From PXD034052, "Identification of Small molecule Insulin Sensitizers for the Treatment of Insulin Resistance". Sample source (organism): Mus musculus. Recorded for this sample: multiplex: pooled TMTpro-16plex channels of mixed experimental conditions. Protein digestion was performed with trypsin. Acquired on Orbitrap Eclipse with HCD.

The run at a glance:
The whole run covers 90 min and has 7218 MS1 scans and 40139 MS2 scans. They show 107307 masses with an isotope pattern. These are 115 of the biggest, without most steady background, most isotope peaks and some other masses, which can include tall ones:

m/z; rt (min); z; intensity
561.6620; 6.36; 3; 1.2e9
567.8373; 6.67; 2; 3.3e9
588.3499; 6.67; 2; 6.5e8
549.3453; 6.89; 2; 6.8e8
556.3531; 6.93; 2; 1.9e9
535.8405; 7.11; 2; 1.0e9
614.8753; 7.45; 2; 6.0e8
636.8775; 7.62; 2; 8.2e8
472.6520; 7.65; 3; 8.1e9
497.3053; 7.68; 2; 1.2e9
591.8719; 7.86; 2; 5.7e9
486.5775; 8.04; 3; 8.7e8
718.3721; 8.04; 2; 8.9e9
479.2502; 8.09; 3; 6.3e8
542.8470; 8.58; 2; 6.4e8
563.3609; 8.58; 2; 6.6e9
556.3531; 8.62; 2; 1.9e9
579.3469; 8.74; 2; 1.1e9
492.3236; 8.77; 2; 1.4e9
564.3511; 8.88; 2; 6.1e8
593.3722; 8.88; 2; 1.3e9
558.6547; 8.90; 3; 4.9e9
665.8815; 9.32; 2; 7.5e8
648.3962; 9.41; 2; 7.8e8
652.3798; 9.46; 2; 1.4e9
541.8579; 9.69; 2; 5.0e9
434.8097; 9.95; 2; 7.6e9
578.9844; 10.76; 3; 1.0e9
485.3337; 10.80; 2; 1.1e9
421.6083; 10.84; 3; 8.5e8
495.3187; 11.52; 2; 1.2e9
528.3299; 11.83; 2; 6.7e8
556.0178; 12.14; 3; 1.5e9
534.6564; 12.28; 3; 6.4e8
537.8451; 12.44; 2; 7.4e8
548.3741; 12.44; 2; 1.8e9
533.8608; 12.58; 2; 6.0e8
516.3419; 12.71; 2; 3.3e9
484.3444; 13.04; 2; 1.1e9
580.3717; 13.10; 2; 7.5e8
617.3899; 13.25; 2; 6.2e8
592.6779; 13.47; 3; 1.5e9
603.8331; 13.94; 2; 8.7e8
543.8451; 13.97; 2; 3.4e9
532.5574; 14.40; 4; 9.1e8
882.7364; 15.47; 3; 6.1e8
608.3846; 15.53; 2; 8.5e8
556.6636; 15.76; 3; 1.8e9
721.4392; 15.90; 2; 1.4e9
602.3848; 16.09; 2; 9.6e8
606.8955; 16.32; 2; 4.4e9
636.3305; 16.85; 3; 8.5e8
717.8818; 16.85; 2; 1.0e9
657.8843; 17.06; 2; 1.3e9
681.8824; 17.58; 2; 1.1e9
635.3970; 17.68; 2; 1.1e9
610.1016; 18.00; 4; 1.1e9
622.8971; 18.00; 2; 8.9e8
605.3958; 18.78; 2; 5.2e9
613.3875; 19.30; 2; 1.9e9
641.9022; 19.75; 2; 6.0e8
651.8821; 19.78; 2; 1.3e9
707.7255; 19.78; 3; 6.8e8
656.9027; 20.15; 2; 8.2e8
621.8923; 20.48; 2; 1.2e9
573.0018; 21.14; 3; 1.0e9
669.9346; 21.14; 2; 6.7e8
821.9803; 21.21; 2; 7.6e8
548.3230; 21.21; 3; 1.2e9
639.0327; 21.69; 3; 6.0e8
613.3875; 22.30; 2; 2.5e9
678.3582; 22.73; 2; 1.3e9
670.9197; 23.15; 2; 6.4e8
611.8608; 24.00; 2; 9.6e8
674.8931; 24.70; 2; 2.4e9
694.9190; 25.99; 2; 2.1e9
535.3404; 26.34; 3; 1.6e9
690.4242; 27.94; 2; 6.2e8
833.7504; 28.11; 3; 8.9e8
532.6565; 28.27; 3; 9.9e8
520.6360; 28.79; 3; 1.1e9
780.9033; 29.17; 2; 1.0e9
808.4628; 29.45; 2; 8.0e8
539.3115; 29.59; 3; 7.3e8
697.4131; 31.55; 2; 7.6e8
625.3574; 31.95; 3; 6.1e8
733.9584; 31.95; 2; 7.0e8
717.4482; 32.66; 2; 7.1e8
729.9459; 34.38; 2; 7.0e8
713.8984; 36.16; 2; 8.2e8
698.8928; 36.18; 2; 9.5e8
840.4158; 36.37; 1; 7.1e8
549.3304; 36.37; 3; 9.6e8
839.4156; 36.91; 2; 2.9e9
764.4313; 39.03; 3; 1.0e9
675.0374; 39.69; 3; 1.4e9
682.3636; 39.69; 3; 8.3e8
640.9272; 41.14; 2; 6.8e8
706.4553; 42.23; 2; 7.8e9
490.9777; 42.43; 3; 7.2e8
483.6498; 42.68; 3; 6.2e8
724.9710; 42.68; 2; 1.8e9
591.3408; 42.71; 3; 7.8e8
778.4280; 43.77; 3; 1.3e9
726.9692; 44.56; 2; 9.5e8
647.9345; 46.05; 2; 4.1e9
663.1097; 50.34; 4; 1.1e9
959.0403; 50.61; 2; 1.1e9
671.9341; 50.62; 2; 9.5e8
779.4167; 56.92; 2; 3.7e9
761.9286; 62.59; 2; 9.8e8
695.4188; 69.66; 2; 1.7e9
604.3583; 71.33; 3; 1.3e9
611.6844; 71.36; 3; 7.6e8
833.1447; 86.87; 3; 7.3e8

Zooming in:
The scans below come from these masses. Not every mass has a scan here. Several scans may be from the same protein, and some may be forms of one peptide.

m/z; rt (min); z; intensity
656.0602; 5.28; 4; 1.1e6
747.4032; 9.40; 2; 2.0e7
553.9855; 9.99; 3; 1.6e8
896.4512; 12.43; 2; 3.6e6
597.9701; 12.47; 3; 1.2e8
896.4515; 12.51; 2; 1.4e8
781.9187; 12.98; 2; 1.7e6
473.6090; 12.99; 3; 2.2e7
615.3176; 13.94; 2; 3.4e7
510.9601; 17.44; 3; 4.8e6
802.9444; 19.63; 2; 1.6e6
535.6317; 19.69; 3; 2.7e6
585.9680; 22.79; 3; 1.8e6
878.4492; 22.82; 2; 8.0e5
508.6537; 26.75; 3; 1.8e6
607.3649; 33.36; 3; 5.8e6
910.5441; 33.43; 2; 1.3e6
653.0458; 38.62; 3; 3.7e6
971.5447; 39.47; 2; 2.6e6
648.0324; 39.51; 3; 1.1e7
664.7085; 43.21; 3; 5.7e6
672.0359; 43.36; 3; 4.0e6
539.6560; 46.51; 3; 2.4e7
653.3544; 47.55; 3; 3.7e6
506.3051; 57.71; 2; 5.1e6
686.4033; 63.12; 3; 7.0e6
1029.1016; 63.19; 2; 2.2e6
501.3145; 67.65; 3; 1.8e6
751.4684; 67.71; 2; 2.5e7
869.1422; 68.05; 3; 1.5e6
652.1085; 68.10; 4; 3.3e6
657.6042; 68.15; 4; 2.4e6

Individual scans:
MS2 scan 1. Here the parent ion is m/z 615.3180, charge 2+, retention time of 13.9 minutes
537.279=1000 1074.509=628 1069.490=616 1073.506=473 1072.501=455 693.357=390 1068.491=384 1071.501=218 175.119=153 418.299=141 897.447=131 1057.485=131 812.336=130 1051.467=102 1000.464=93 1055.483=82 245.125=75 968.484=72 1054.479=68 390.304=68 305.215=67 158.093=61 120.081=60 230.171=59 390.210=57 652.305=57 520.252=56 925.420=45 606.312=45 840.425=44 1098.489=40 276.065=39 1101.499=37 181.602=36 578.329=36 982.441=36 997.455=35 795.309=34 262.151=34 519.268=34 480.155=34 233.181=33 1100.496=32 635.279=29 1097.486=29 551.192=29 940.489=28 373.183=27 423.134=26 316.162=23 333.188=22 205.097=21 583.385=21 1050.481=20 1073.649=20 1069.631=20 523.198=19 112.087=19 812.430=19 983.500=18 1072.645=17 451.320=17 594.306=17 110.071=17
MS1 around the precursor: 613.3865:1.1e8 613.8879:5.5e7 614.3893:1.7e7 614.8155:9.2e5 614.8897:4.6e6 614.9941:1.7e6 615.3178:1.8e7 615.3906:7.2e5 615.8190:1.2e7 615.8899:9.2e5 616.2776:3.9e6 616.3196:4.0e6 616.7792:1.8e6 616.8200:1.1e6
Putative peptide: [TMTpro]-IC[Carbamidomethyl]DFGASR
How sure: high
Alternative assignments: none found
Ion assignments: 112.09 (immonium R-17), 120.08 (immonium F), 158.09 (y1-17), 175.12 (y1), 205.10 (internal FG), 245.13 (y2-17), 262.15 (y2), 276.07 (internal C[Carbamidomethyl]D), 305.22 (cleaved tag), 316.16 (y3-17), 333.19 (y3), 373.18 (y4-17), 390.21 (y4), 390.30 (a1), 418.30 (b1), 423.13 (internal C[Carbamidomethyl]DF), 480.16 (internal C[Carbamidomethyl]DFG), 519.27 (y5-18), 520.25 (y5-17), 537.28 (y5), 578.33 (b2), 606.31 (precursor-18^2), 635.28 (y6-17), 652.31 (y6), 693.36 (b3), 795.31 (y7-17), 812.34 (y7), 812.43 (a4), 840.43 (b4), 897.45 (b5), 940.49 (a6), 968.48 (b6)

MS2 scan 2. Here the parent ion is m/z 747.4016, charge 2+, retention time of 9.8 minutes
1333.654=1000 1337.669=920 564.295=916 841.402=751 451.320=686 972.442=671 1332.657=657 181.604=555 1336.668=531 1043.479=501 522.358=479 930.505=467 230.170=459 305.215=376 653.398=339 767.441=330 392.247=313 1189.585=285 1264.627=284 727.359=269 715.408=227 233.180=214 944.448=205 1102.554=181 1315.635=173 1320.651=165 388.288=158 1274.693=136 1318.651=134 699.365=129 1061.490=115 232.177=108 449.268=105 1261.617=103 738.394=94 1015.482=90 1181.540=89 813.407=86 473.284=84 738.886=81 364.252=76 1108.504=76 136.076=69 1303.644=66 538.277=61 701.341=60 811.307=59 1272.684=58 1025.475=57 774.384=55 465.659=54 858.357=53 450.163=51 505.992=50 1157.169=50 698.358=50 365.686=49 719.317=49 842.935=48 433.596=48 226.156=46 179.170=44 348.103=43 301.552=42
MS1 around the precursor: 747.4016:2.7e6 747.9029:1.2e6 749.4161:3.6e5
Putative peptide: [TMTpro]-SGDYNMAK[TMTpro]
How sure: high
Alternative assignments: none found
Ion assignments: 136.08 (immonium Y), 305.22 (cleaved tag), 364.25 (a1), 392.25 (b1), 449.27 (b2), 450.16 (internal GDYN), 451.32 (y1), 522.36 (y2), 564.30 (b3), 653.40 (y3), 699.37 (a4), 727.36 (b4), 738.39 (precursor-18^2), 738.89 (precursor-17^2), 767.44 (y4), 813.41 (a5), 841.40 (b5), 930.51 (y5), 944.45 (a6), 972.44 (b6), 1015.48 (a7), 1025.48 (b7-18), 1043.48 (b7), 1102.55 (y7)

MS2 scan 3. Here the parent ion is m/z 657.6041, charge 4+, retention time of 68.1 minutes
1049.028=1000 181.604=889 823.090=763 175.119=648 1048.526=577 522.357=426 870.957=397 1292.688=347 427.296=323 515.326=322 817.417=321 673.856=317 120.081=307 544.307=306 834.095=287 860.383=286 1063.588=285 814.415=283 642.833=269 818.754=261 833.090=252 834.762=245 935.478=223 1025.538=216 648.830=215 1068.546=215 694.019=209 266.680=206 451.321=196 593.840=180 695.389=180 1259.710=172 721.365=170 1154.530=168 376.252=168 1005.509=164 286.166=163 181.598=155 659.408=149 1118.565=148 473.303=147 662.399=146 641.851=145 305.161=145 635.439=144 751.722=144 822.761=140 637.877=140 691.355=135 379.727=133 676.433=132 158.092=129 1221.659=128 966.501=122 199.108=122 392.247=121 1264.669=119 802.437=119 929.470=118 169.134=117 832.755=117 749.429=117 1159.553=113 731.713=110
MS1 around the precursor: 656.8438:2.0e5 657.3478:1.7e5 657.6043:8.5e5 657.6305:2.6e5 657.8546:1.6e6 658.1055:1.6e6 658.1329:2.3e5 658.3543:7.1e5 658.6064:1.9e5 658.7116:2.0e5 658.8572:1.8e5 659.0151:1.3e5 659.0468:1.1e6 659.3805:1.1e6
Putative peptide: unknown

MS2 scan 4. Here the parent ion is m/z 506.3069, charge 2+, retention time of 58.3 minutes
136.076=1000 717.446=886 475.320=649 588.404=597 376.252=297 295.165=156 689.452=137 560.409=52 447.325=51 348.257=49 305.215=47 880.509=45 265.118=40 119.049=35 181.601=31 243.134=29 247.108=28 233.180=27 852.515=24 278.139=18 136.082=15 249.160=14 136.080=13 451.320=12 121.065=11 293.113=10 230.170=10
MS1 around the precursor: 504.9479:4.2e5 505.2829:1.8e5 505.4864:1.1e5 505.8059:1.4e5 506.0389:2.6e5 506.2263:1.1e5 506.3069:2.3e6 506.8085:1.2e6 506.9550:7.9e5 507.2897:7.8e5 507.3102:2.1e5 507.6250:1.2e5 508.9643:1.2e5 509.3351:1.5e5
Putative peptide: no confident match

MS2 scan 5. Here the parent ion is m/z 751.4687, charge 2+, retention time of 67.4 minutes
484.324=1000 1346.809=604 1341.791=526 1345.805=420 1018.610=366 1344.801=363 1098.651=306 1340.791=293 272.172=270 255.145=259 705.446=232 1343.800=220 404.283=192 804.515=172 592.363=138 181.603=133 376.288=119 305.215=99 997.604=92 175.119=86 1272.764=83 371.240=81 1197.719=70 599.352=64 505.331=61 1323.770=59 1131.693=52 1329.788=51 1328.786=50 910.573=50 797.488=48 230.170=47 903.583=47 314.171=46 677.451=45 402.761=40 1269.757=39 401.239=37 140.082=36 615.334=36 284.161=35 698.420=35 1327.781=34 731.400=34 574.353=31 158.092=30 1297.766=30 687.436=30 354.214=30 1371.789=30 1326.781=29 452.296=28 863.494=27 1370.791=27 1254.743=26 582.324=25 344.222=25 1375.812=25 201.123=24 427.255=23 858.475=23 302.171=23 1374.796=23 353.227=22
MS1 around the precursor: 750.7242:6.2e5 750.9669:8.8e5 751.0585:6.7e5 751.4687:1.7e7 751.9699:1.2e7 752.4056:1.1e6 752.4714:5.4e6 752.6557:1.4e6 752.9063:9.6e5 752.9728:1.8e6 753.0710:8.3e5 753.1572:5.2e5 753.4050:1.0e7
Putative peptide: [TMTpro]-VTSLVVDIVPR
How sure: high
Alternative assignments: none found
Ion assignments: 158.09 (y1-17), 175.12 (y1), 201.12 (internal SL), 255.15 (y2-17), 272.17 (y2), 284.16 (internal TSL-18), 302.17 (internal TSL), 305.22 (cleaved tag), 314.17 (internal VVD), 353.23 (y3-18), 354.21 (y3-17), 371.24 (y3), 376.29 (a1), 401.24 (internal TSLV), 404.28 (b1), 427.26 (internal LVVD), 484.32 (y4), 505.33 (b2), 574.35 (b3-18), 582.32 (y5-17), 592.36 (b3), 599.35 (y5), 677.45 (a4), 687.44 (b4-18), 698.42 (y6), 705.45 (b4), 797.49 (y7), 804.52 (b5), 903.58 (b6), 910.57 (y8), 997.60 (y9), 1018.61 (b7), 1098.65 (y10), 1131.69 (b8)

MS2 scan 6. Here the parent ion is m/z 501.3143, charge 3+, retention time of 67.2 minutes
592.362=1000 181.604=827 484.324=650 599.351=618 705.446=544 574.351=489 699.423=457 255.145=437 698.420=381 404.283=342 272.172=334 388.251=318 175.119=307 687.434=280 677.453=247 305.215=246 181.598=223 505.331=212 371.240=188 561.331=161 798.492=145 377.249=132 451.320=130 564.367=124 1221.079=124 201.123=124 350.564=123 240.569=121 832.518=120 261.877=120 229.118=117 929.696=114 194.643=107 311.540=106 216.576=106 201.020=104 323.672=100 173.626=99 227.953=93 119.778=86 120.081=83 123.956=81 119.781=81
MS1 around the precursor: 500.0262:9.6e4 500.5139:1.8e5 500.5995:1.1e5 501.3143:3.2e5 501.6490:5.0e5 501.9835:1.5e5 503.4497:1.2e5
Same neutral mass as scan 5, at another charge and at about the same time. Shared peaks include scan 5's b3, b4, y1, y2, y3, y4, y5 and y6.
Putative peptide: [TMTpro]-VTSLVVDIVPR
How sure: high
Alternative assignments: none found
Ion assignments: 175.12 (y1), 201.12 (internal SL), 229.12 (internal DI), 255.15 (y2-17), 272.17 (y2), 305.22 (cleaved tag), 371.24 (y3), 404.28 (b1), 484.32 (y4), 505.33 (b2), 564.37 (a3), 574.35 (b3-18), 592.36 (b3), 599.35 (y5), 677.45 (a4), 687.43 (b4-18), 698.42 (y6), 705.45 (b4)

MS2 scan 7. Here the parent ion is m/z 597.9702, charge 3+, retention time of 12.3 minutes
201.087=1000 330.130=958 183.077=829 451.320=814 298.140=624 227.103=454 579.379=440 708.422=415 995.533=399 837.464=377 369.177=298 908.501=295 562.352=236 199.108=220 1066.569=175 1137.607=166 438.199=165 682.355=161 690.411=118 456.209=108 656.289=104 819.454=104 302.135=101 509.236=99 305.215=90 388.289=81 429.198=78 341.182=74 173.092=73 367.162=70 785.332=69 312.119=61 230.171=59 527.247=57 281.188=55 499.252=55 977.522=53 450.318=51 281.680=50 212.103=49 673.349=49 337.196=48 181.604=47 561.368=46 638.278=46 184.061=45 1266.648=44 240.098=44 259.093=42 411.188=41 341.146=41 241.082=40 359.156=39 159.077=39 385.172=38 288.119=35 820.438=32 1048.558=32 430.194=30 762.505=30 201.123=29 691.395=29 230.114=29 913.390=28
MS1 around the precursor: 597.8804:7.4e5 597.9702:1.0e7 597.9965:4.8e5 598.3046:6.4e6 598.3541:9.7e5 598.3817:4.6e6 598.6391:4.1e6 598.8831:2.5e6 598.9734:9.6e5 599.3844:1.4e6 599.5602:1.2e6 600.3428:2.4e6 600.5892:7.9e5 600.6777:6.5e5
Putative peptide: [Acetyl]-SAEVPEAASAEEQK[TMTpro]
How sure: high
Alternative assignments: none found
Ion assignments: 159.08 (internal AS), 173.09 (a2), 183.08 (b2-18), 199.11 (internal PE-28), 201.09 (b2), 212.10 (internal AAS-18), 227.10 (internal PE), 230.11 (internal AAS), 241.08 (internal EE-18), 259.09 (internal EE), 281.68 (y2-17^2), 288.12 (internal SAE), 298.14 (internal PEA), 302.14 (a3), 305.22 (cleaved tag), 312.12 (b3-18), 330.13 (b3), 359.16 (internal EAAS), 369.18 (internal PEAA), 411.19 (b4-18), 429.20 (b4), 451.32 (y1), 456.21 (internal PEAAS), 527.25 (internal PEAASA), 561.37 (y2-18), 562.35 (y2-17), 579.38 (y2), 673.35 (y10-18^2), 682.36 (y10^2), 690.41 (y3-18), 691.40 (y3-17), 708.42 (y3), 819.45 (y4-18), 820.44 (y4-17), 837.46 (y4), 908.50 (y5), 977.52 (y6-18), 995.53 (y6), 1048.56 (y7-18), 1066.57 (y7), 1137.61 (y8), 1266.65 (y9)

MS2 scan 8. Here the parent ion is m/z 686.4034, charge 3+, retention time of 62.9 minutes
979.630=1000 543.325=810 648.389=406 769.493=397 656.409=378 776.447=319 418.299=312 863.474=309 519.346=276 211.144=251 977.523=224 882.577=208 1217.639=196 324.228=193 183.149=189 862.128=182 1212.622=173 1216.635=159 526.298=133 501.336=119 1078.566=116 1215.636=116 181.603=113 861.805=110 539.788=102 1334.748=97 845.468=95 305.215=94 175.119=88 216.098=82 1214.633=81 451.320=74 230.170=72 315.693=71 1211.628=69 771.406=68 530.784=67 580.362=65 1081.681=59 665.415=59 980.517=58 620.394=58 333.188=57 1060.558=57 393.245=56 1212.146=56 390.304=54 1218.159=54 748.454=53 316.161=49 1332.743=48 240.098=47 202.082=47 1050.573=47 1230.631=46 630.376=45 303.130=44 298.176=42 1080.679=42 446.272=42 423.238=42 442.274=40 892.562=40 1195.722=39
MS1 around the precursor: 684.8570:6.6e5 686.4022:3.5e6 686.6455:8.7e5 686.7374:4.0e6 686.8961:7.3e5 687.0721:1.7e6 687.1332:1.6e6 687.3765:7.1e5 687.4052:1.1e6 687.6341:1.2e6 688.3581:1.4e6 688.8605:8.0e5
Putative peptide: [TMTpro]-LTEQSNTPLLLPLSAR
How sure: high
Alternative assignments: none found
Ion assignments: 175.12 (y1), 183.15 (internal PL-28), 202.08 (internal SN), 211.14 (internal PL), 216.10 (internal QS), 298.18 (internal PLS), 303.13 (internal SNT), 305.22 (cleaved tag), 316.16 (y3-17), 324.23 (internal PLL), 333.19 (y3), 390.30 (a1), 418.30 (b1), 446.27 (y4), 501.34 (b2-18), 519.35 (b2), 526.30 (y5-17), 543.33 (y5), 620.39 (a3), 630.38 (b3-18), 648.39 (b3), 656.41 (y6), 748.45 (a4), 769.49 (y7), 776.45 (b4), 845.47 (b5-18), 863.47 (b5), 882.58 (y8), 977.52 (b6), 979.63 (y9), 1050.57 (a7), 1060.56 (b7-18), 1078.57 (b7), 1080.68 (y10)

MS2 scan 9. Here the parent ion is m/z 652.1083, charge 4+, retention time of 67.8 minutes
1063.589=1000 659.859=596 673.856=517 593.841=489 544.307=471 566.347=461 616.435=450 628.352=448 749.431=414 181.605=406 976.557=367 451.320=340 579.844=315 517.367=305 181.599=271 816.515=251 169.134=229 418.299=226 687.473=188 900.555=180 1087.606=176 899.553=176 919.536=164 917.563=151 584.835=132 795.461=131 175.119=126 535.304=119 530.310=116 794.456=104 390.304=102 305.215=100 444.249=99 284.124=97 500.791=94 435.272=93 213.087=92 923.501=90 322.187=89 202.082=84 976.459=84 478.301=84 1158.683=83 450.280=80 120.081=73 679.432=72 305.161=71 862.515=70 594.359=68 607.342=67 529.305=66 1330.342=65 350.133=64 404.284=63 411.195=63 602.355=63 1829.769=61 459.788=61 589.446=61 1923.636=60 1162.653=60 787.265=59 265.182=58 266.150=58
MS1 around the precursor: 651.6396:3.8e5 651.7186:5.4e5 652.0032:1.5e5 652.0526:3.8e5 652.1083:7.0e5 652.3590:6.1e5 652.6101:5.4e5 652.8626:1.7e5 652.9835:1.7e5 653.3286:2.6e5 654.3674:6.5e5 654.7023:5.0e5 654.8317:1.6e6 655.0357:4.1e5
Putative peptide: [TMTpro]-ARPEELSVC[Carbamidomethyl]PVSGGLSNLLFR
How sure: high
Alternative assignments: none found
Ion assignments: 120.08 (immonium F), 175.12 (y1), 202.08 (internal SGG), 305.16 (y2-17), 305.22 (cleaved tag), 322.19 (y2), 435.27 (y3), 444.25 (b5^2), 500.79 (b6^2), 535.30 (b7-18^2), 544.31 (b7^2), 584.84 (b8-18^2), 593.84 (b8^2), 673.86 (b9^2), 749.43 (y6), 862.52 (y7), 919.54 (y8), 976.56 (y9), 1063.59 (y10), 1087.61 (b7), 1162.65 (y11)

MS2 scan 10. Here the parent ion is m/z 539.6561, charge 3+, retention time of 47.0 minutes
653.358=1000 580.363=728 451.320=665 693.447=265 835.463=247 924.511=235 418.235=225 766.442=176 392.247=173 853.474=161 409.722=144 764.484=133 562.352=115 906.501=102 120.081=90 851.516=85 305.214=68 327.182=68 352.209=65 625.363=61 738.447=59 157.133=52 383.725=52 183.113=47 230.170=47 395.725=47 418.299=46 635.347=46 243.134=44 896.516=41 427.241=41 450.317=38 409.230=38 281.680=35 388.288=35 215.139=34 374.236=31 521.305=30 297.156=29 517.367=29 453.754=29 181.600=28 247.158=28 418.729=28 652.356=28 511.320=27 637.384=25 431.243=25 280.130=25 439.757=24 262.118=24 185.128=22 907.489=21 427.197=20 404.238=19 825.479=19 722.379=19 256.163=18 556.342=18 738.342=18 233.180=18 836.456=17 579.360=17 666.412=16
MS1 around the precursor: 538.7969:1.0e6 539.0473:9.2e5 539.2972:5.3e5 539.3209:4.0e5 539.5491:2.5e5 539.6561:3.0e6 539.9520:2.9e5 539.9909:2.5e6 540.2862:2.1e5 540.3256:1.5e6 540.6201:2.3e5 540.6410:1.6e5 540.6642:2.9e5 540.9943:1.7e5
Putative peptide: [TMTpro]-SFNLSALEK[TMTpro]
How sure: high
Alternative assignments: none found
Ion assignments: 120.08 (immonium F), 157.13 (internal AL-28), 185.13 (internal AL), 215.14 (internal LE-28), 243.13 (internal LE), 262.12 (internal FN), 281.68 (y2-18^2), 305.21 (cleaved tag), 374.24 (y4-17^2), 392.25 (b1), 451.32 (y1), 511.32 (a2), 521.31 (b2-18), 562.35 (y2-18), 580.36 (y2), 625.36 (a3), 635.35 (b3-18), 653.36 (b3), 693.45 (y3), 738.45 (a4), 764.48 (y4), 766.44 (b4), 825.48 (a5), 835.46 (b5-18), 851.52 (y5), 853.47 (b5), 896.52 (a6), 906.50 (b6-18), 907.49 (b6-17), 924.51 (b6)

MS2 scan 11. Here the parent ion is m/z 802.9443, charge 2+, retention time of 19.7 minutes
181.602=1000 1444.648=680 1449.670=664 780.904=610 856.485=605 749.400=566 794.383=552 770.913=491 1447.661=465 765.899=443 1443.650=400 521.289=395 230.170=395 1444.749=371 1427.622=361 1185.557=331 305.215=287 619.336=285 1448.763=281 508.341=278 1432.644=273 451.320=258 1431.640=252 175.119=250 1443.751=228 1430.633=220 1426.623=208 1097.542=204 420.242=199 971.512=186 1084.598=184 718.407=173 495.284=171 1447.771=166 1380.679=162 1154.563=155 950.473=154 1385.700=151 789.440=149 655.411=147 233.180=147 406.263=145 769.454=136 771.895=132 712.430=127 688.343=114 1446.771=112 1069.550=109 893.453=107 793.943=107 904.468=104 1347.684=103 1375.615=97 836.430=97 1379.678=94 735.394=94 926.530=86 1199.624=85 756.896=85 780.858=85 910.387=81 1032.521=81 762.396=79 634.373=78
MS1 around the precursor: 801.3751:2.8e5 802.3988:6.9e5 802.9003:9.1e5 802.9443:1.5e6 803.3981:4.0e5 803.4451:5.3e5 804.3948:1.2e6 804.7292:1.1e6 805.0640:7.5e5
Putative peptide: [TMTpro]-TDLDSGGFGK[TMTpro]
How sure: high
Alternative assignments: none found
Ion assignments: 305.22 (cleaved tag), 406.26 (b1), 451.32 (y1), 508.34 (y2), 521.29 (b2), 634.37 (b3), 655.41 (y3), 712.43 (y4), 749.40 (b4), 769.45 (y5), 793.94 (precursor-18^2), 836.43 (b5), 856.49 (y6), 893.45 (b6), 950.47 (b7), 971.51 (y7), 1069.55 (a8), 1084.60 (y8), 1097.54 (b8), 1154.56 (b9), 1199.62 (y9)

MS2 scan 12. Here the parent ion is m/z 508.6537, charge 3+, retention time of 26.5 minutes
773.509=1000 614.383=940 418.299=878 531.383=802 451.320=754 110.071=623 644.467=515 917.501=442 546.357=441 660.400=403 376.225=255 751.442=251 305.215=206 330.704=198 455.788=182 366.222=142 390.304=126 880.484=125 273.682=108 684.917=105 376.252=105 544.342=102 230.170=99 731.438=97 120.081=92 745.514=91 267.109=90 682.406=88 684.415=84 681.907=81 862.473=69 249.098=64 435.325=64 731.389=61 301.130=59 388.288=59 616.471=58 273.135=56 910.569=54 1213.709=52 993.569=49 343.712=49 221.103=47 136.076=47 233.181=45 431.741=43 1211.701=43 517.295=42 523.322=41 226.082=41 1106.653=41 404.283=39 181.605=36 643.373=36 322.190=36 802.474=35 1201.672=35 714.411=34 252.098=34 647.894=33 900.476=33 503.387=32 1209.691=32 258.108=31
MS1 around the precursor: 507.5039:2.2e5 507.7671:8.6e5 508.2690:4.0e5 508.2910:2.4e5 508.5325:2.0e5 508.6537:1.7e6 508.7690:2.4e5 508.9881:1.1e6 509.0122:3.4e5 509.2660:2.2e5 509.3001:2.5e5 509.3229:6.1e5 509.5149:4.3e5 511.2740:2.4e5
Putative peptide: [TMTpro]-ILIEHYK[TMTpro]
How sure: high
Alternative assignments: none found
Ion assignments: 110.07 (immonium H), 136.08 (immonium Y), 249.10 (internal EH-18), 267.11 (internal EH), 273.14 (internal HY-28), 301.13 (internal HY), 305.22 (cleaved tag), 376.23 (y3^2), 390.30 (a1), 418.30 (b1), 431.74 (y4-18^2), 451.32 (y1), 455.79 (b5^2), 503.39 (a2), 531.38 (b2), 614.38 (y2), 616.47 (a3), 644.47 (b3), 745.51 (a4), 751.44 (y3), 773.51 (b4), 862.47 (y4-18), 880.48 (y4), 910.57 (b5), 993.57 (y5), 1106.65 (y6)

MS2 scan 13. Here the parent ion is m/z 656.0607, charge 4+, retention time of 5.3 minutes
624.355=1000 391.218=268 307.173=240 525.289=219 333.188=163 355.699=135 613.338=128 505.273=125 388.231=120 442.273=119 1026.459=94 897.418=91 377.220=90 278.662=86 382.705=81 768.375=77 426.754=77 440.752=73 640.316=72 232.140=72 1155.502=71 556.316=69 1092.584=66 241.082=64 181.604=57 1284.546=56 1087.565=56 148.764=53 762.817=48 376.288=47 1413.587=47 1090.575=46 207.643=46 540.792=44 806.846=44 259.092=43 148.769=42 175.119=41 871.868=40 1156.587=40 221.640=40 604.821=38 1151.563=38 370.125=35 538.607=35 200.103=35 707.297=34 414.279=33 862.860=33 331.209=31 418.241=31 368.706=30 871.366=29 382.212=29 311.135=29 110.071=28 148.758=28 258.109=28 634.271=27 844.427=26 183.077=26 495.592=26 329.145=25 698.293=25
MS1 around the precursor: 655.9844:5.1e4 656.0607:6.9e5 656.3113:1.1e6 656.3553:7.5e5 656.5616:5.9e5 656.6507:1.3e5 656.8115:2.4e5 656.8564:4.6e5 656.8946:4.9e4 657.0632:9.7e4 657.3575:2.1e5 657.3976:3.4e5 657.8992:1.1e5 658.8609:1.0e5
Putative peptide: [TMTpro]-HNGPAVEAQEEEEEQDHGVGR
How sure: high
Alternative assignments: none found
Ion assignments: 110.07 (immonium H), 175.12 (y1), 200.10 (internal AQ), 221.64 (b1^2), 232.14 (y2), 241.08 (internal EE-18), 258.11 (internal QE), 259.09 (internal EE), 278.66 (b2^2), 307.17 (b3^2), 311.14 (internal EAQ-18), 329.15 (internal EAQ), 331.21 (y3), 355.70 (b4^2), 382.21 (b5-18^2), 382.71 (b5-17^2), 388.23 (y4), 391.22 (b5^2), 414.28 (a1), 440.75 (b6^2), 442.27 (b1), 505.27 (b7^2), 525.29 (y5), 540.79 (b8^2), 556.32 (b2), 604.82 (b9^2), 613.34 (b3), 640.32 (y6), 698.29 (y12-18^2), 707.30 (y12^2), 762.82 (y13-17^2), 768.38 (y7), 806.85 (y14^2), 862.86 (y15-17^2), 871.37 (y15^2), 871.87 (y15^2 13C), 897.42 (y8), 1026.46 (y9), 1155.50 (y10), 1284.55 (y11), 1413.59 (y12)

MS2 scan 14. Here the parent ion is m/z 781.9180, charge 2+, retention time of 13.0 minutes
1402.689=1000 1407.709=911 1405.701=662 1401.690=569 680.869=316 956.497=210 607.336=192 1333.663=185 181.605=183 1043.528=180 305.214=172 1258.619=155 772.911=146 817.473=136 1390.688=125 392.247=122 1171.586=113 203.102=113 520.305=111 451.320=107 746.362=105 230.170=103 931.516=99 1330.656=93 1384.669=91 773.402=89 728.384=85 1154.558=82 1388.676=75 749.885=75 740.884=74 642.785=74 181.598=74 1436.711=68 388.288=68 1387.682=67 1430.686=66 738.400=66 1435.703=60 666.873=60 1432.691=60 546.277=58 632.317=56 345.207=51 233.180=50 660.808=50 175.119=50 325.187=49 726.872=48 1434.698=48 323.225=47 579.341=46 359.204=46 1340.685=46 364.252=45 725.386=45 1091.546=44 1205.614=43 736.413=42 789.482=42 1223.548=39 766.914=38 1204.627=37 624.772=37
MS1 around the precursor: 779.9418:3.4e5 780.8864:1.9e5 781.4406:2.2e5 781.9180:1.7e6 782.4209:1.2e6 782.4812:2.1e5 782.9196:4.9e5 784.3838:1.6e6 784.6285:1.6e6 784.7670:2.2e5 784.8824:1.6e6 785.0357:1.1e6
Putative peptide: [TMTpro]-SQSPINC[Carbamidomethyl]IRPS
How sure: high
Alternative assignments: none found
Ion assignments: 203.10 (y2), 305.21 (cleaved tag), 325.19 (internal PIN), 359.20 (y3), 364.25 (a1), 392.25 (b1), 520.31 (b2), 579.34 (a3), 607.34 (b3), 632.32 (y5), 680.87 (b9^2), 746.36 (y6), 772.91 (precursor-18^2), 773.40 (precursor-17^2), 789.48 (a5), 817.47 (b5), 931.52 (b6), 956.50 (y8), 1043.53 (y9), 1091.55 (b7), 1154.56 (y10-17), 1171.59 (y10), 1204.63 (b8)

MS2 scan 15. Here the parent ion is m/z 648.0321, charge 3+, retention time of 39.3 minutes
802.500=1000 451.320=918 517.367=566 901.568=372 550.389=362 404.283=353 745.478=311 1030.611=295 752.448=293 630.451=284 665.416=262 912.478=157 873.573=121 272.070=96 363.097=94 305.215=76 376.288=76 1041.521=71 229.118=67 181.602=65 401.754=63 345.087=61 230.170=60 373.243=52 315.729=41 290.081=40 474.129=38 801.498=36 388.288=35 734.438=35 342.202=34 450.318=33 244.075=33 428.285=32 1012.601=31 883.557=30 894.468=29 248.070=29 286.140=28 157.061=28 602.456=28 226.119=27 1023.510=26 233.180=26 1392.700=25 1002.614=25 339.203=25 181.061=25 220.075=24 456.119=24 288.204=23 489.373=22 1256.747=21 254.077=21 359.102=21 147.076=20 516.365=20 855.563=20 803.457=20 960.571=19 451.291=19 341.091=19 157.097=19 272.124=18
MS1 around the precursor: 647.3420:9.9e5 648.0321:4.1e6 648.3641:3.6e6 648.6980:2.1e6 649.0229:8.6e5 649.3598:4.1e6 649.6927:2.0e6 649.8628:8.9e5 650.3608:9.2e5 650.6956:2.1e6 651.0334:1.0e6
Putative peptide: [TMTpro]-VLIDGVEC[Carbamidomethyl]SDVK[TMTpro]
How sure: high
Alternative assignments: none found
Ion assignments: 157.10 (internal GV), 220.08 (internal C[Carbamidomethyl]S-28), 229.12 (internal ID), 248.07 (internal C[Carbamidomethyl]S), 272.07 (internal EC[Carbamidomethyl]-18), 272.12 (internal DGV), 286.14 (internal IDG), 290.08 (internal EC[Carbamidomethyl]), 305.22 (cleaved tag), 342.20 (internal LID), 345.09 (internal C[Carbamidomethyl]SD-18), 363.10 (internal C[Carbamidomethyl]SD), 376.29 (a1), 404.28 (b1), 451.32 (y1), 489.37 (a2), 517.37 (b2), 550.39 (y2), 602.46 (a3), 630.45 (b3), 665.42 (y3), 734.44 (y4-18), 745.48 (b4), 752.45 (y4), 802.50 (b5), 873.57 (a6), 883.56 (b6-18), 894.47 (y5-18), 901.57 (b6), 912.48 (y5), 1002.61 (a7), 1012.60 (b7-18), 1023.51 (y6-18), 1030.61 (b7), 1041.52 (y6), 1392.70 (b10)

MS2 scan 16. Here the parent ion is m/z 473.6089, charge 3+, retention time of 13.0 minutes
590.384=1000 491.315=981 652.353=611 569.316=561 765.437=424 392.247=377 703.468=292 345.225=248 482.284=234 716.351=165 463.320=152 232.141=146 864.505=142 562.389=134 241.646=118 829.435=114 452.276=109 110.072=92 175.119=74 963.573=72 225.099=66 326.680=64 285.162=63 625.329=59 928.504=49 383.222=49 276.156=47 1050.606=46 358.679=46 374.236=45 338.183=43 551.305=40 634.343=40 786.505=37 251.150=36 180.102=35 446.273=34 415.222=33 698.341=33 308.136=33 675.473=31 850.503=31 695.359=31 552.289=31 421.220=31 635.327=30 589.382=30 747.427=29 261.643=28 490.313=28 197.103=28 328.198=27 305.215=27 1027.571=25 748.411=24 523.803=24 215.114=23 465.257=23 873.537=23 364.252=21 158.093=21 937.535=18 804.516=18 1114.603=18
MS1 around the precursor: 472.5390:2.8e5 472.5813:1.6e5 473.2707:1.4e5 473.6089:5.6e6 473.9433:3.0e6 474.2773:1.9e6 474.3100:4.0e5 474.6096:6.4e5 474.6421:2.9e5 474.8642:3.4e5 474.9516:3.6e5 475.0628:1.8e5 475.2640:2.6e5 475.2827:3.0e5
Putative peptide: no reliable match

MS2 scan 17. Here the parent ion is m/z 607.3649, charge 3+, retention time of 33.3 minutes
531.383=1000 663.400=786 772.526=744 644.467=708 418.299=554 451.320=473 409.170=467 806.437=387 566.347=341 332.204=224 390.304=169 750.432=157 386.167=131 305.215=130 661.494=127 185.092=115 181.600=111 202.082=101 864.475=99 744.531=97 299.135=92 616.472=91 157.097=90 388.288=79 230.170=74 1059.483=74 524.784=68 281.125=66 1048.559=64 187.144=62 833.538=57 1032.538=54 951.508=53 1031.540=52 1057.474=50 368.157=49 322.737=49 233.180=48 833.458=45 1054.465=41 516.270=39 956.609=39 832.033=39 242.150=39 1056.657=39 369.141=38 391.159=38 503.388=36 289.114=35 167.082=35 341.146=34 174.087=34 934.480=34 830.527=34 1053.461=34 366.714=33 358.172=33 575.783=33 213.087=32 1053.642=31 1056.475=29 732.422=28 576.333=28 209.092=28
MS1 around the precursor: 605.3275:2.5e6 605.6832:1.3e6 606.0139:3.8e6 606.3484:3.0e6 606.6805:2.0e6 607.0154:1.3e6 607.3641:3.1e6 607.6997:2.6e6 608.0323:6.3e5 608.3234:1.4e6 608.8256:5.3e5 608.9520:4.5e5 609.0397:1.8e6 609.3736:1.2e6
Putative peptide: [TMTpro]-ILLQPSNSPDK[TMTpro]
How sure: high
Alternative assignments: none found
Ion assignments: 157.10 (internal PS-28), 167.08 (internal PS-18), 174.09 (internal SN-28), 185.09 (internal PS), 202.08 (internal SN), 213.09 (internal PD), 242.15 (internal LQ), 281.13 (internal PSN-18), 289.11 (internal SNS), 299.14 (internal PSN), 305.22 (cleaved tag), 332.20 (y3^2), 366.71 (y4-18^2), 386.17 (internal PSNS), 390.30 (a1), 418.30 (b1), 451.32 (y1), 503.39 (a2), 516.27 (y7-17^2), 524.78 (y7^2), 531.38 (b2), 566.35 (y2), 616.47 (a3), 644.47 (b3), 663.40 (y3), 732.42 (y4-18), 744.53 (a4), 750.43 (y4), 772.53 (b4), 864.48 (y5), 934.48 (y6-17), 951.51 (y6), 956.61 (b6), 1031.54 (y7-17), 1032.54 (y7-17 13C), 1048.56 (y7)

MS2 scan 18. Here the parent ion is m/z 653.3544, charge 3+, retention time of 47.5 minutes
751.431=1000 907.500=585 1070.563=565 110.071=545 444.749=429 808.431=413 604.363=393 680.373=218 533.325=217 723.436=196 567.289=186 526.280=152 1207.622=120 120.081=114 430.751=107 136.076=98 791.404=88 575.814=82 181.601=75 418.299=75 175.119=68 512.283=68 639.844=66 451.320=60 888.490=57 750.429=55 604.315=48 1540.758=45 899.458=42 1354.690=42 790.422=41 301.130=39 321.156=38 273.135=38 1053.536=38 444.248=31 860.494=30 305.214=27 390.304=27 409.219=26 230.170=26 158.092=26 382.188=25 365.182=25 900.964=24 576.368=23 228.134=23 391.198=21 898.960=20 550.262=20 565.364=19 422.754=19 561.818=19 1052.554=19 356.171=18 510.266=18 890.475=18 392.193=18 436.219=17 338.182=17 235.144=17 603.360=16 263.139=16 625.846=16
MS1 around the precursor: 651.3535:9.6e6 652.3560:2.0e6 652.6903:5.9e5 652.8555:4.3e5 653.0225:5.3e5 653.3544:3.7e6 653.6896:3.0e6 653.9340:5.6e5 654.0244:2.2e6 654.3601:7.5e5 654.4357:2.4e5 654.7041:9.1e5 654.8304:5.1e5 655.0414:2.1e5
Putative peptide: [TMTpro]-IDAFHYVQLGTAYR
How sure: high
Alternative assignments: none found
Ion assignments: 110.07 (immonium H), 120.08 (immonium F), 136.08 (immonium Y), 158.09 (y1-17), 175.12 (y1), 228.13 (internal VQ), 235.14 (internal YV-28), 263.14 (internal YV), 273.14 (internal HY-28), 301.13 (internal HY), 305.21 (cleaved tag), 321.16 (y2-17), 338.18 (y2), 356.17 (internal AFH), 390.30 (a1), 391.20 (internal YVQ), 392.19 (y3-17), 409.22 (y3), 418.30 (b1), 444.75 (b5^2), 510.27 (y4), 526.28 (b6^2), 533.33 (b2), 550.26 (y5-17), 567.29 (y5), 575.81 (b7^2), 576.37 (a3), 604.32 (y10^2), 604.36 (b3), 639.84 (b8^2), 680.37 (y6), 723.44 (a4), 751.43 (b4), 790.42 (y7-18), 791.40 (y7-17), 808.43 (y7), 860.49 (a5), 888.49 (b5), 890.48 (y8-17), 907.50 (y8), 1052.55 (y9-18), 1053.54 (y9-17), 1070.56 (y9), 1207.62 (y10), 1354.69 (y11), 1540.76 (y13)

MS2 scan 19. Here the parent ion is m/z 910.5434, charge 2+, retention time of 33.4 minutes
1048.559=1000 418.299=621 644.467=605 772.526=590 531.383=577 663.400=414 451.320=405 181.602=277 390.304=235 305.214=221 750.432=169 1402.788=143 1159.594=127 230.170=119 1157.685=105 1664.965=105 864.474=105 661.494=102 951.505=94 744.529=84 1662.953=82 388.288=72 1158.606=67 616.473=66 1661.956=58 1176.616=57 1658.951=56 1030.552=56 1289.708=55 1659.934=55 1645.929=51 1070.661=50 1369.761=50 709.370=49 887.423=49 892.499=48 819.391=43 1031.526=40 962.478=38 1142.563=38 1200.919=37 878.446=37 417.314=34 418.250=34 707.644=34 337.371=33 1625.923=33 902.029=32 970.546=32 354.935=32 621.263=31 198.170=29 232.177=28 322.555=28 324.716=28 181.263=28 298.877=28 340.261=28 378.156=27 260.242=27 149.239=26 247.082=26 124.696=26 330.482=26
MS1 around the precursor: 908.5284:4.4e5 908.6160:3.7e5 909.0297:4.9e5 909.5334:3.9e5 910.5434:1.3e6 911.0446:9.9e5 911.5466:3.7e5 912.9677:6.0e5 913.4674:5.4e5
The same neutral mass as scan 17, in a different charge state and at about the same time. The peaks in common include scan 17's b3, b4, y1, y3, y4, y5, y6 and y7.
Putative peptide: [TMTpro]-ILLQPSNSPDK[TMTpro]
How sure: high
Alternative assignments: none found
Ion assignments: 305.21 (cleaved tag), 390.30 (a1), 418.30 (b1), 451.32 (y1), 531.38 (b2), 616.47 (a3), 644.47 (b3), 663.40 (y3), 744.53 (a4), 750.43 (y4), 772.53 (b4), 864.47 (y5), 902.03 (precursor-17^2), 951.51 (y6), 1030.55 (y7-18), 1031.53 (y7-17), 1048.56 (y7), 1070.66 (b7), 1157.69 (b8), 1158.61 (y8-18), 1159.59 (y8-17), 1176.62 (y8), 1289.71 (y9), 1369.76 (b10), 1402.79 (y10)

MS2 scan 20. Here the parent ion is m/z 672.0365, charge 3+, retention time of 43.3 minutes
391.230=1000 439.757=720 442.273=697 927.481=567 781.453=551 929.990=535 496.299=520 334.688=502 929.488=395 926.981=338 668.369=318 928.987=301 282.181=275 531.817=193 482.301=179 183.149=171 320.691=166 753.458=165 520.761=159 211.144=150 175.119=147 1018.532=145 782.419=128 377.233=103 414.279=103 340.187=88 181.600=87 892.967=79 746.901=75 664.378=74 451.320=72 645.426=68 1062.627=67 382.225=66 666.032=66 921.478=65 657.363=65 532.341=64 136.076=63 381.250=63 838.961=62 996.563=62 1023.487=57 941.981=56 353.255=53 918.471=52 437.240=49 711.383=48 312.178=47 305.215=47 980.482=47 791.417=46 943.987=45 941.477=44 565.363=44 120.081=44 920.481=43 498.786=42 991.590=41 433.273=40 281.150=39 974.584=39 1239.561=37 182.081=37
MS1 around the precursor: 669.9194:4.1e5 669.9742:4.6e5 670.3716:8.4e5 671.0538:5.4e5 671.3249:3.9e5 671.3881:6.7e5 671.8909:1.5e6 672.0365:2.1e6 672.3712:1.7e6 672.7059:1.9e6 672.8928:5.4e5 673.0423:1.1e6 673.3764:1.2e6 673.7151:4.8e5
Putative peptide: [TMTpro]-QVLLSEPQEAAALYR with a sodium ion in place of a proton (+21.982 Da); the site is not settled
How sure: low
Alternative assignments: none found
Ion assignments: 136.08 (immonium Y), 175.12 (y1), 305.22 (cleaved tag), 433.27 (b1), 532.34 (b2), 645.43 (b3), 664.38 (y6), 666.03 (precursor-18^3), 791.42 (y14^2), 921.48 (y8), 996.56 (b6), 1018.53 (y9), 1239.56 (y11-17)

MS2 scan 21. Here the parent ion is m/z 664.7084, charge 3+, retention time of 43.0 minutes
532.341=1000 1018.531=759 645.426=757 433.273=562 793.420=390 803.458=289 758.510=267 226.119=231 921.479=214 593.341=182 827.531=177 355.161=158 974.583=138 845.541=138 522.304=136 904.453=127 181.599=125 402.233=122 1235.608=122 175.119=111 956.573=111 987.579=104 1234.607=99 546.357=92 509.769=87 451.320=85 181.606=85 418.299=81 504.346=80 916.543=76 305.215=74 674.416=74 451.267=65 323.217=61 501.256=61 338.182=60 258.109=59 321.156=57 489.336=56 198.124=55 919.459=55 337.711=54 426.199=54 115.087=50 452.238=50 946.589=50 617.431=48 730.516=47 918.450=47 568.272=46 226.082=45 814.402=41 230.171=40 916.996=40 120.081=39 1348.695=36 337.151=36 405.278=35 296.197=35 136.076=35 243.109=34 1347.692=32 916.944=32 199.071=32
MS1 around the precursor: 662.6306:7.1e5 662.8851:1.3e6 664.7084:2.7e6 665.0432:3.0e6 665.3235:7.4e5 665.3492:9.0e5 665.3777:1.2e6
Putative peptide: [TMTpro]-QVLLSEPQEAAALYR
How sure: high
Alternative assignments: none found
Ion assignments: 136.08 (immonium Y), 175.12 (y1), 198.12 (internal PQ-28), 226.12 (internal PQ), 258.11 (internal QE), 305.22 (cleaved tag), 321.16 (y2-17), 337.15 (internal EPQ-18), 338.18 (y2), 355.16 (internal EPQ), 405.28 (a1), 426.20 (internal PQEA), 433.27 (b1), 451.27 (y3), 452.24 (y8-18^2), 501.26 (y9-17^2), 504.35 (a2), 509.77 (y9^2), 522.30 (y4), 532.34 (b2), 568.27 (internal PQEAAA), 593.34 (y5), 617.43 (a3), 645.43 (b3), 730.52 (a4), 758.51 (b4), 793.42 (y7), 827.53 (b5-18), 845.54 (b5), 904.45 (y8-17), 921.48 (y8), 946.59 (a6), 956.57 (b6-18), 974.58 (b6), 1018.53 (y9), 1234.61 (y11), 1235.61 (y11 13C), 1347.69 (y12), 1348.70 (y12 13C)

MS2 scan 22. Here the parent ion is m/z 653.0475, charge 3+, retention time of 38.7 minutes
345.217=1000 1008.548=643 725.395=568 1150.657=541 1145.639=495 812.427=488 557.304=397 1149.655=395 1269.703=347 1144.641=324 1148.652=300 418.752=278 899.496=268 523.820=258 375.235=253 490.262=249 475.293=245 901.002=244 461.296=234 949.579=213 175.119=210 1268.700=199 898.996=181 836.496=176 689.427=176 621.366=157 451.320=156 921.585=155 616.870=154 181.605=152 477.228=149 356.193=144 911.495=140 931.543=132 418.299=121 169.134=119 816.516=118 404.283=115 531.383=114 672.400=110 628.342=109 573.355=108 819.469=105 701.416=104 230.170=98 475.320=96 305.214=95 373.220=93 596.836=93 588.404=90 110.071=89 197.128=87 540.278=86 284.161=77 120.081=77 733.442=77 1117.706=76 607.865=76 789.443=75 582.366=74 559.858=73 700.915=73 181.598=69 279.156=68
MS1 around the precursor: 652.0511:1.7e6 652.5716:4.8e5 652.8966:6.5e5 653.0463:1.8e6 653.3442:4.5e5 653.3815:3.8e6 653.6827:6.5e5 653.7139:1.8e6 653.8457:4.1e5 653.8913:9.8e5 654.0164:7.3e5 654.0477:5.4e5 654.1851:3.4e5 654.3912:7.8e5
Putative peptide: [TMTpro]-RIDFIPVSPAPSPTR
How sure: high
Alternative assignments: none found
Ion assignments: 120.08 (immonium F), 169.13 (internal PV-28), 175.12 (y1), 197.13 (internal PV), 279.16 (y5^2), 284.16 (internal PVS), 305.21 (cleaved tag), 345.22 (b3^2), 356.19 (y3-17), 373.22 (y3), 418.75 (b4^2), 475.29 (b5^2), 523.82 (b6^2), 540.28 (y5-17), 557.30 (y5), 573.36 (b7^2), 607.87 (b8-18^2), 616.87 (b8^2), 628.34 (y6), 672.40 (b3-17), 689.43 (b3), 700.92 (b10^2), 701.42 (b10^2 13C), 725.40 (y7), 812.43 (y8), 819.47 (b4-17), 836.50 (b4), 911.50 (y9), 921.59 (a5), 949.58 (b5), 1008.55 (y10), 1268.70 (y12)

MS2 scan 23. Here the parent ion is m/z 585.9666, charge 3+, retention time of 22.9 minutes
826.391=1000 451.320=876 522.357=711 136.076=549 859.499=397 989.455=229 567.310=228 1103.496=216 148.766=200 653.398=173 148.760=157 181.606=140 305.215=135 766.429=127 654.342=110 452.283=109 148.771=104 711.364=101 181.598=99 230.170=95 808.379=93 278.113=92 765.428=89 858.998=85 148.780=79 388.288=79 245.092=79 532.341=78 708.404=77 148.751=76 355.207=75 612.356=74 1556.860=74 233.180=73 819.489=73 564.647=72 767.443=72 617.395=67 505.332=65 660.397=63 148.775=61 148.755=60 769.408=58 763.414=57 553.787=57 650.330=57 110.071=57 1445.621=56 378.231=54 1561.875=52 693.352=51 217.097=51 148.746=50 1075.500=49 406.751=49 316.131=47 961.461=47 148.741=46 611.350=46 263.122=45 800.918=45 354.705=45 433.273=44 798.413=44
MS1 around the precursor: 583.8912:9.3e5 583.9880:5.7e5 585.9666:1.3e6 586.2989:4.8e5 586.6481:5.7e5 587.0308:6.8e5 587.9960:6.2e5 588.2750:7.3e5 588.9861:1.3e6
Relative to scan 2, the neutral mass is about 262.09 Da heavier. Shared peaks include that scan's y1, y2, y3 and y4. Moved by the same mass: that scan's b1 to 654.34 (b3 here), b2 to 711.36 (b4 here), b3 to 826.39 (b5 here), b4 to 989.46 (b6 here), b5 to 1103.50 (b7 here).
Putative peptide: [TMTpro]-FDSGDYNMAK[TMTpro]
How sure: high
Alternative assignments: none found
Ion assignments: 136.08 (immonium Y), 278.11 (internal YN), 305.22 (cleaved tag), 451.32 (y1), 452.28 (b1), 505.33 (y2-17), 522.36 (y2), 567.31 (b2), 653.40 (y3), 654.34 (b3), 693.35 (b4-18), 711.36 (b4), 767.44 (y4), 808.38 (b5-18), 826.39 (b5), 961.46 (a6), 989.46 (b6), 1075.50 (a7), 1103.50 (b7)

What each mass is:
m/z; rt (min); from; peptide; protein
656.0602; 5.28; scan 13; [TMTpro]-HNGPAVEAQEEEEEQDHGVGR; Taok1
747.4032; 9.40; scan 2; [TMTpro]-SGDYNMAK[TMTpro]; Arpp19 (or a close relative)
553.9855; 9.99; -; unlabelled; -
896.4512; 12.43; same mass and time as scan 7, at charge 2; [Acetyl]-SAEVPEAASAEEQK[TMTpro]; Arpp19
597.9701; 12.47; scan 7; [Acetyl]-SAEVPEAASAEEQK[TMTpro]; Arpp19
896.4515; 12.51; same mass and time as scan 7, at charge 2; [Acetyl]-SAEVPEAASAEEQK[TMTpro]; Arpp19
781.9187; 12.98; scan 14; [TMTpro]-SQSPINC[Carbamidomethyl]IRPS; Pabir1
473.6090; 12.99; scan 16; unlabelled; -
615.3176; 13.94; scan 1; [TMTpro]-IC[Carbamidomethyl]DFGASR; Map3k20
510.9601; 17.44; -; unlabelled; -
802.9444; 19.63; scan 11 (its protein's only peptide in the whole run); [TMTpro]-TDLDSGGFGK[TMTpro]; Ripk1 (rests on one peptide)
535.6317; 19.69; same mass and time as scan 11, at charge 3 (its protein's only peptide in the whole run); [TMTpro]-TDLDSGGFGK[TMTpro]; Ripk1 (rests on one peptide)
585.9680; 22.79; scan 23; [TMTpro]-FDSGDYNMAK[TMTpro]; Arpp19 (or a close relative)
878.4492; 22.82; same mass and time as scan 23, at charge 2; [TMTpro]-FDSGDYNMAK[TMTpro]; Arpp19 (or a close relative)
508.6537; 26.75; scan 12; [TMTpro]-ILIEHYK[TMTpro]; Nt5dc2
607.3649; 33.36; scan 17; [TMTpro]-ILLQPSNSPDK[TMTpro]; Apeh
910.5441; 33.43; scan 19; [TMTpro]-ILLQPSNSPDK[TMTpro]; Apeh
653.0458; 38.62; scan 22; [TMTpro]-RIDFIPVSPAPSPTR; Pabir1
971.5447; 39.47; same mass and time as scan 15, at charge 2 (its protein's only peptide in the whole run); [TMTpro]-VLIDGVEC[Carbamidomethyl]SDVK[TMTpro]; Pacs2 (rests on one peptide)
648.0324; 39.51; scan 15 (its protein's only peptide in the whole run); [TMTpro]-VLIDGVEC[Carbamidomethyl]SDVK[TMTpro]; Pacs2 (rests on one peptide)
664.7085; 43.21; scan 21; [TMTpro]-QVLLSEPQEAAALYR; Apeh
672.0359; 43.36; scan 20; [TMTpro]-QVLLSEPQEAAALYR with a sodium ion in place of a proton (+21.982 Da) (unlocalised) (only a guess); Apeh, if the peptide is right
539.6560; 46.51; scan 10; [TMTpro]-SFNLSALEK[TMTpro]; Apeh
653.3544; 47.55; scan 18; [TMTpro]-IDAFHYVQLGTAYR; Nt5dc2
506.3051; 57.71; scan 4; unlabelled; -
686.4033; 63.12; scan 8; [TMTpro]-LTEQSNTPLLLPLSAR; a variant or close relative of Map3k20
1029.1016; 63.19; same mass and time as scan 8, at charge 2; [TMTpro]-LTEQSNTPLLLPLSAR; a variant or close relative of Map3k20
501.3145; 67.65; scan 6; [TMTpro]-VTSLVVDIVPR; Apeh
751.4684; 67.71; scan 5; [TMTpro]-VTSLVVDIVPR; Apeh
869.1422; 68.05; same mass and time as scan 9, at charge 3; [TMTpro]-ARPEELSVC[Carbamidomethyl]PVSGGLSNLLFR; Chkb
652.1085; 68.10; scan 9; [TMTpro]-ARPEELSVC[Carbamidomethyl]PVSGGLSNLLFR; Chkb
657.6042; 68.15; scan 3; unlabelled; -

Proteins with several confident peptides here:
- Scans 1 and 8: 2 peptides of Mitogen-activated protein kinase kinase kinase 20 (Map3k20, Q9ESL4) or of its close relatives.
- Scans 2, 7 and 23: 3 peptides of cAMP-regulated phosphoprotein 19 (Arpp19, P56212). These scans cover residues 2-15 and 60-69 of its 112 residues. 2 of the peptides could also come from a close relative.
- Scans 5, 6, 10, 17, 19 and 21: 4 peptides of Acylamino-acid-releasing enzyme (Apeh, Q8R146). These scans cover residues 4-18, 132-140, 340-350 and 487-497 of its 732 residues. Scan 20 may belong here too.
- Scans 12 and 18: 2 peptides of 5'-nucleotidase domain containing 2 (Nt5dc2, A0A2I3BR81). These scans cover residues 129-135 and 166-179 of its 553 residues.
- Scans 14 and 22: 2 peptides of P2R1A-PPP2R2A-interacting phosphatase regulator 1 (Pabir1, Q9DB52). These scans cover residues 133-147 and 184-194 of its 284 residues.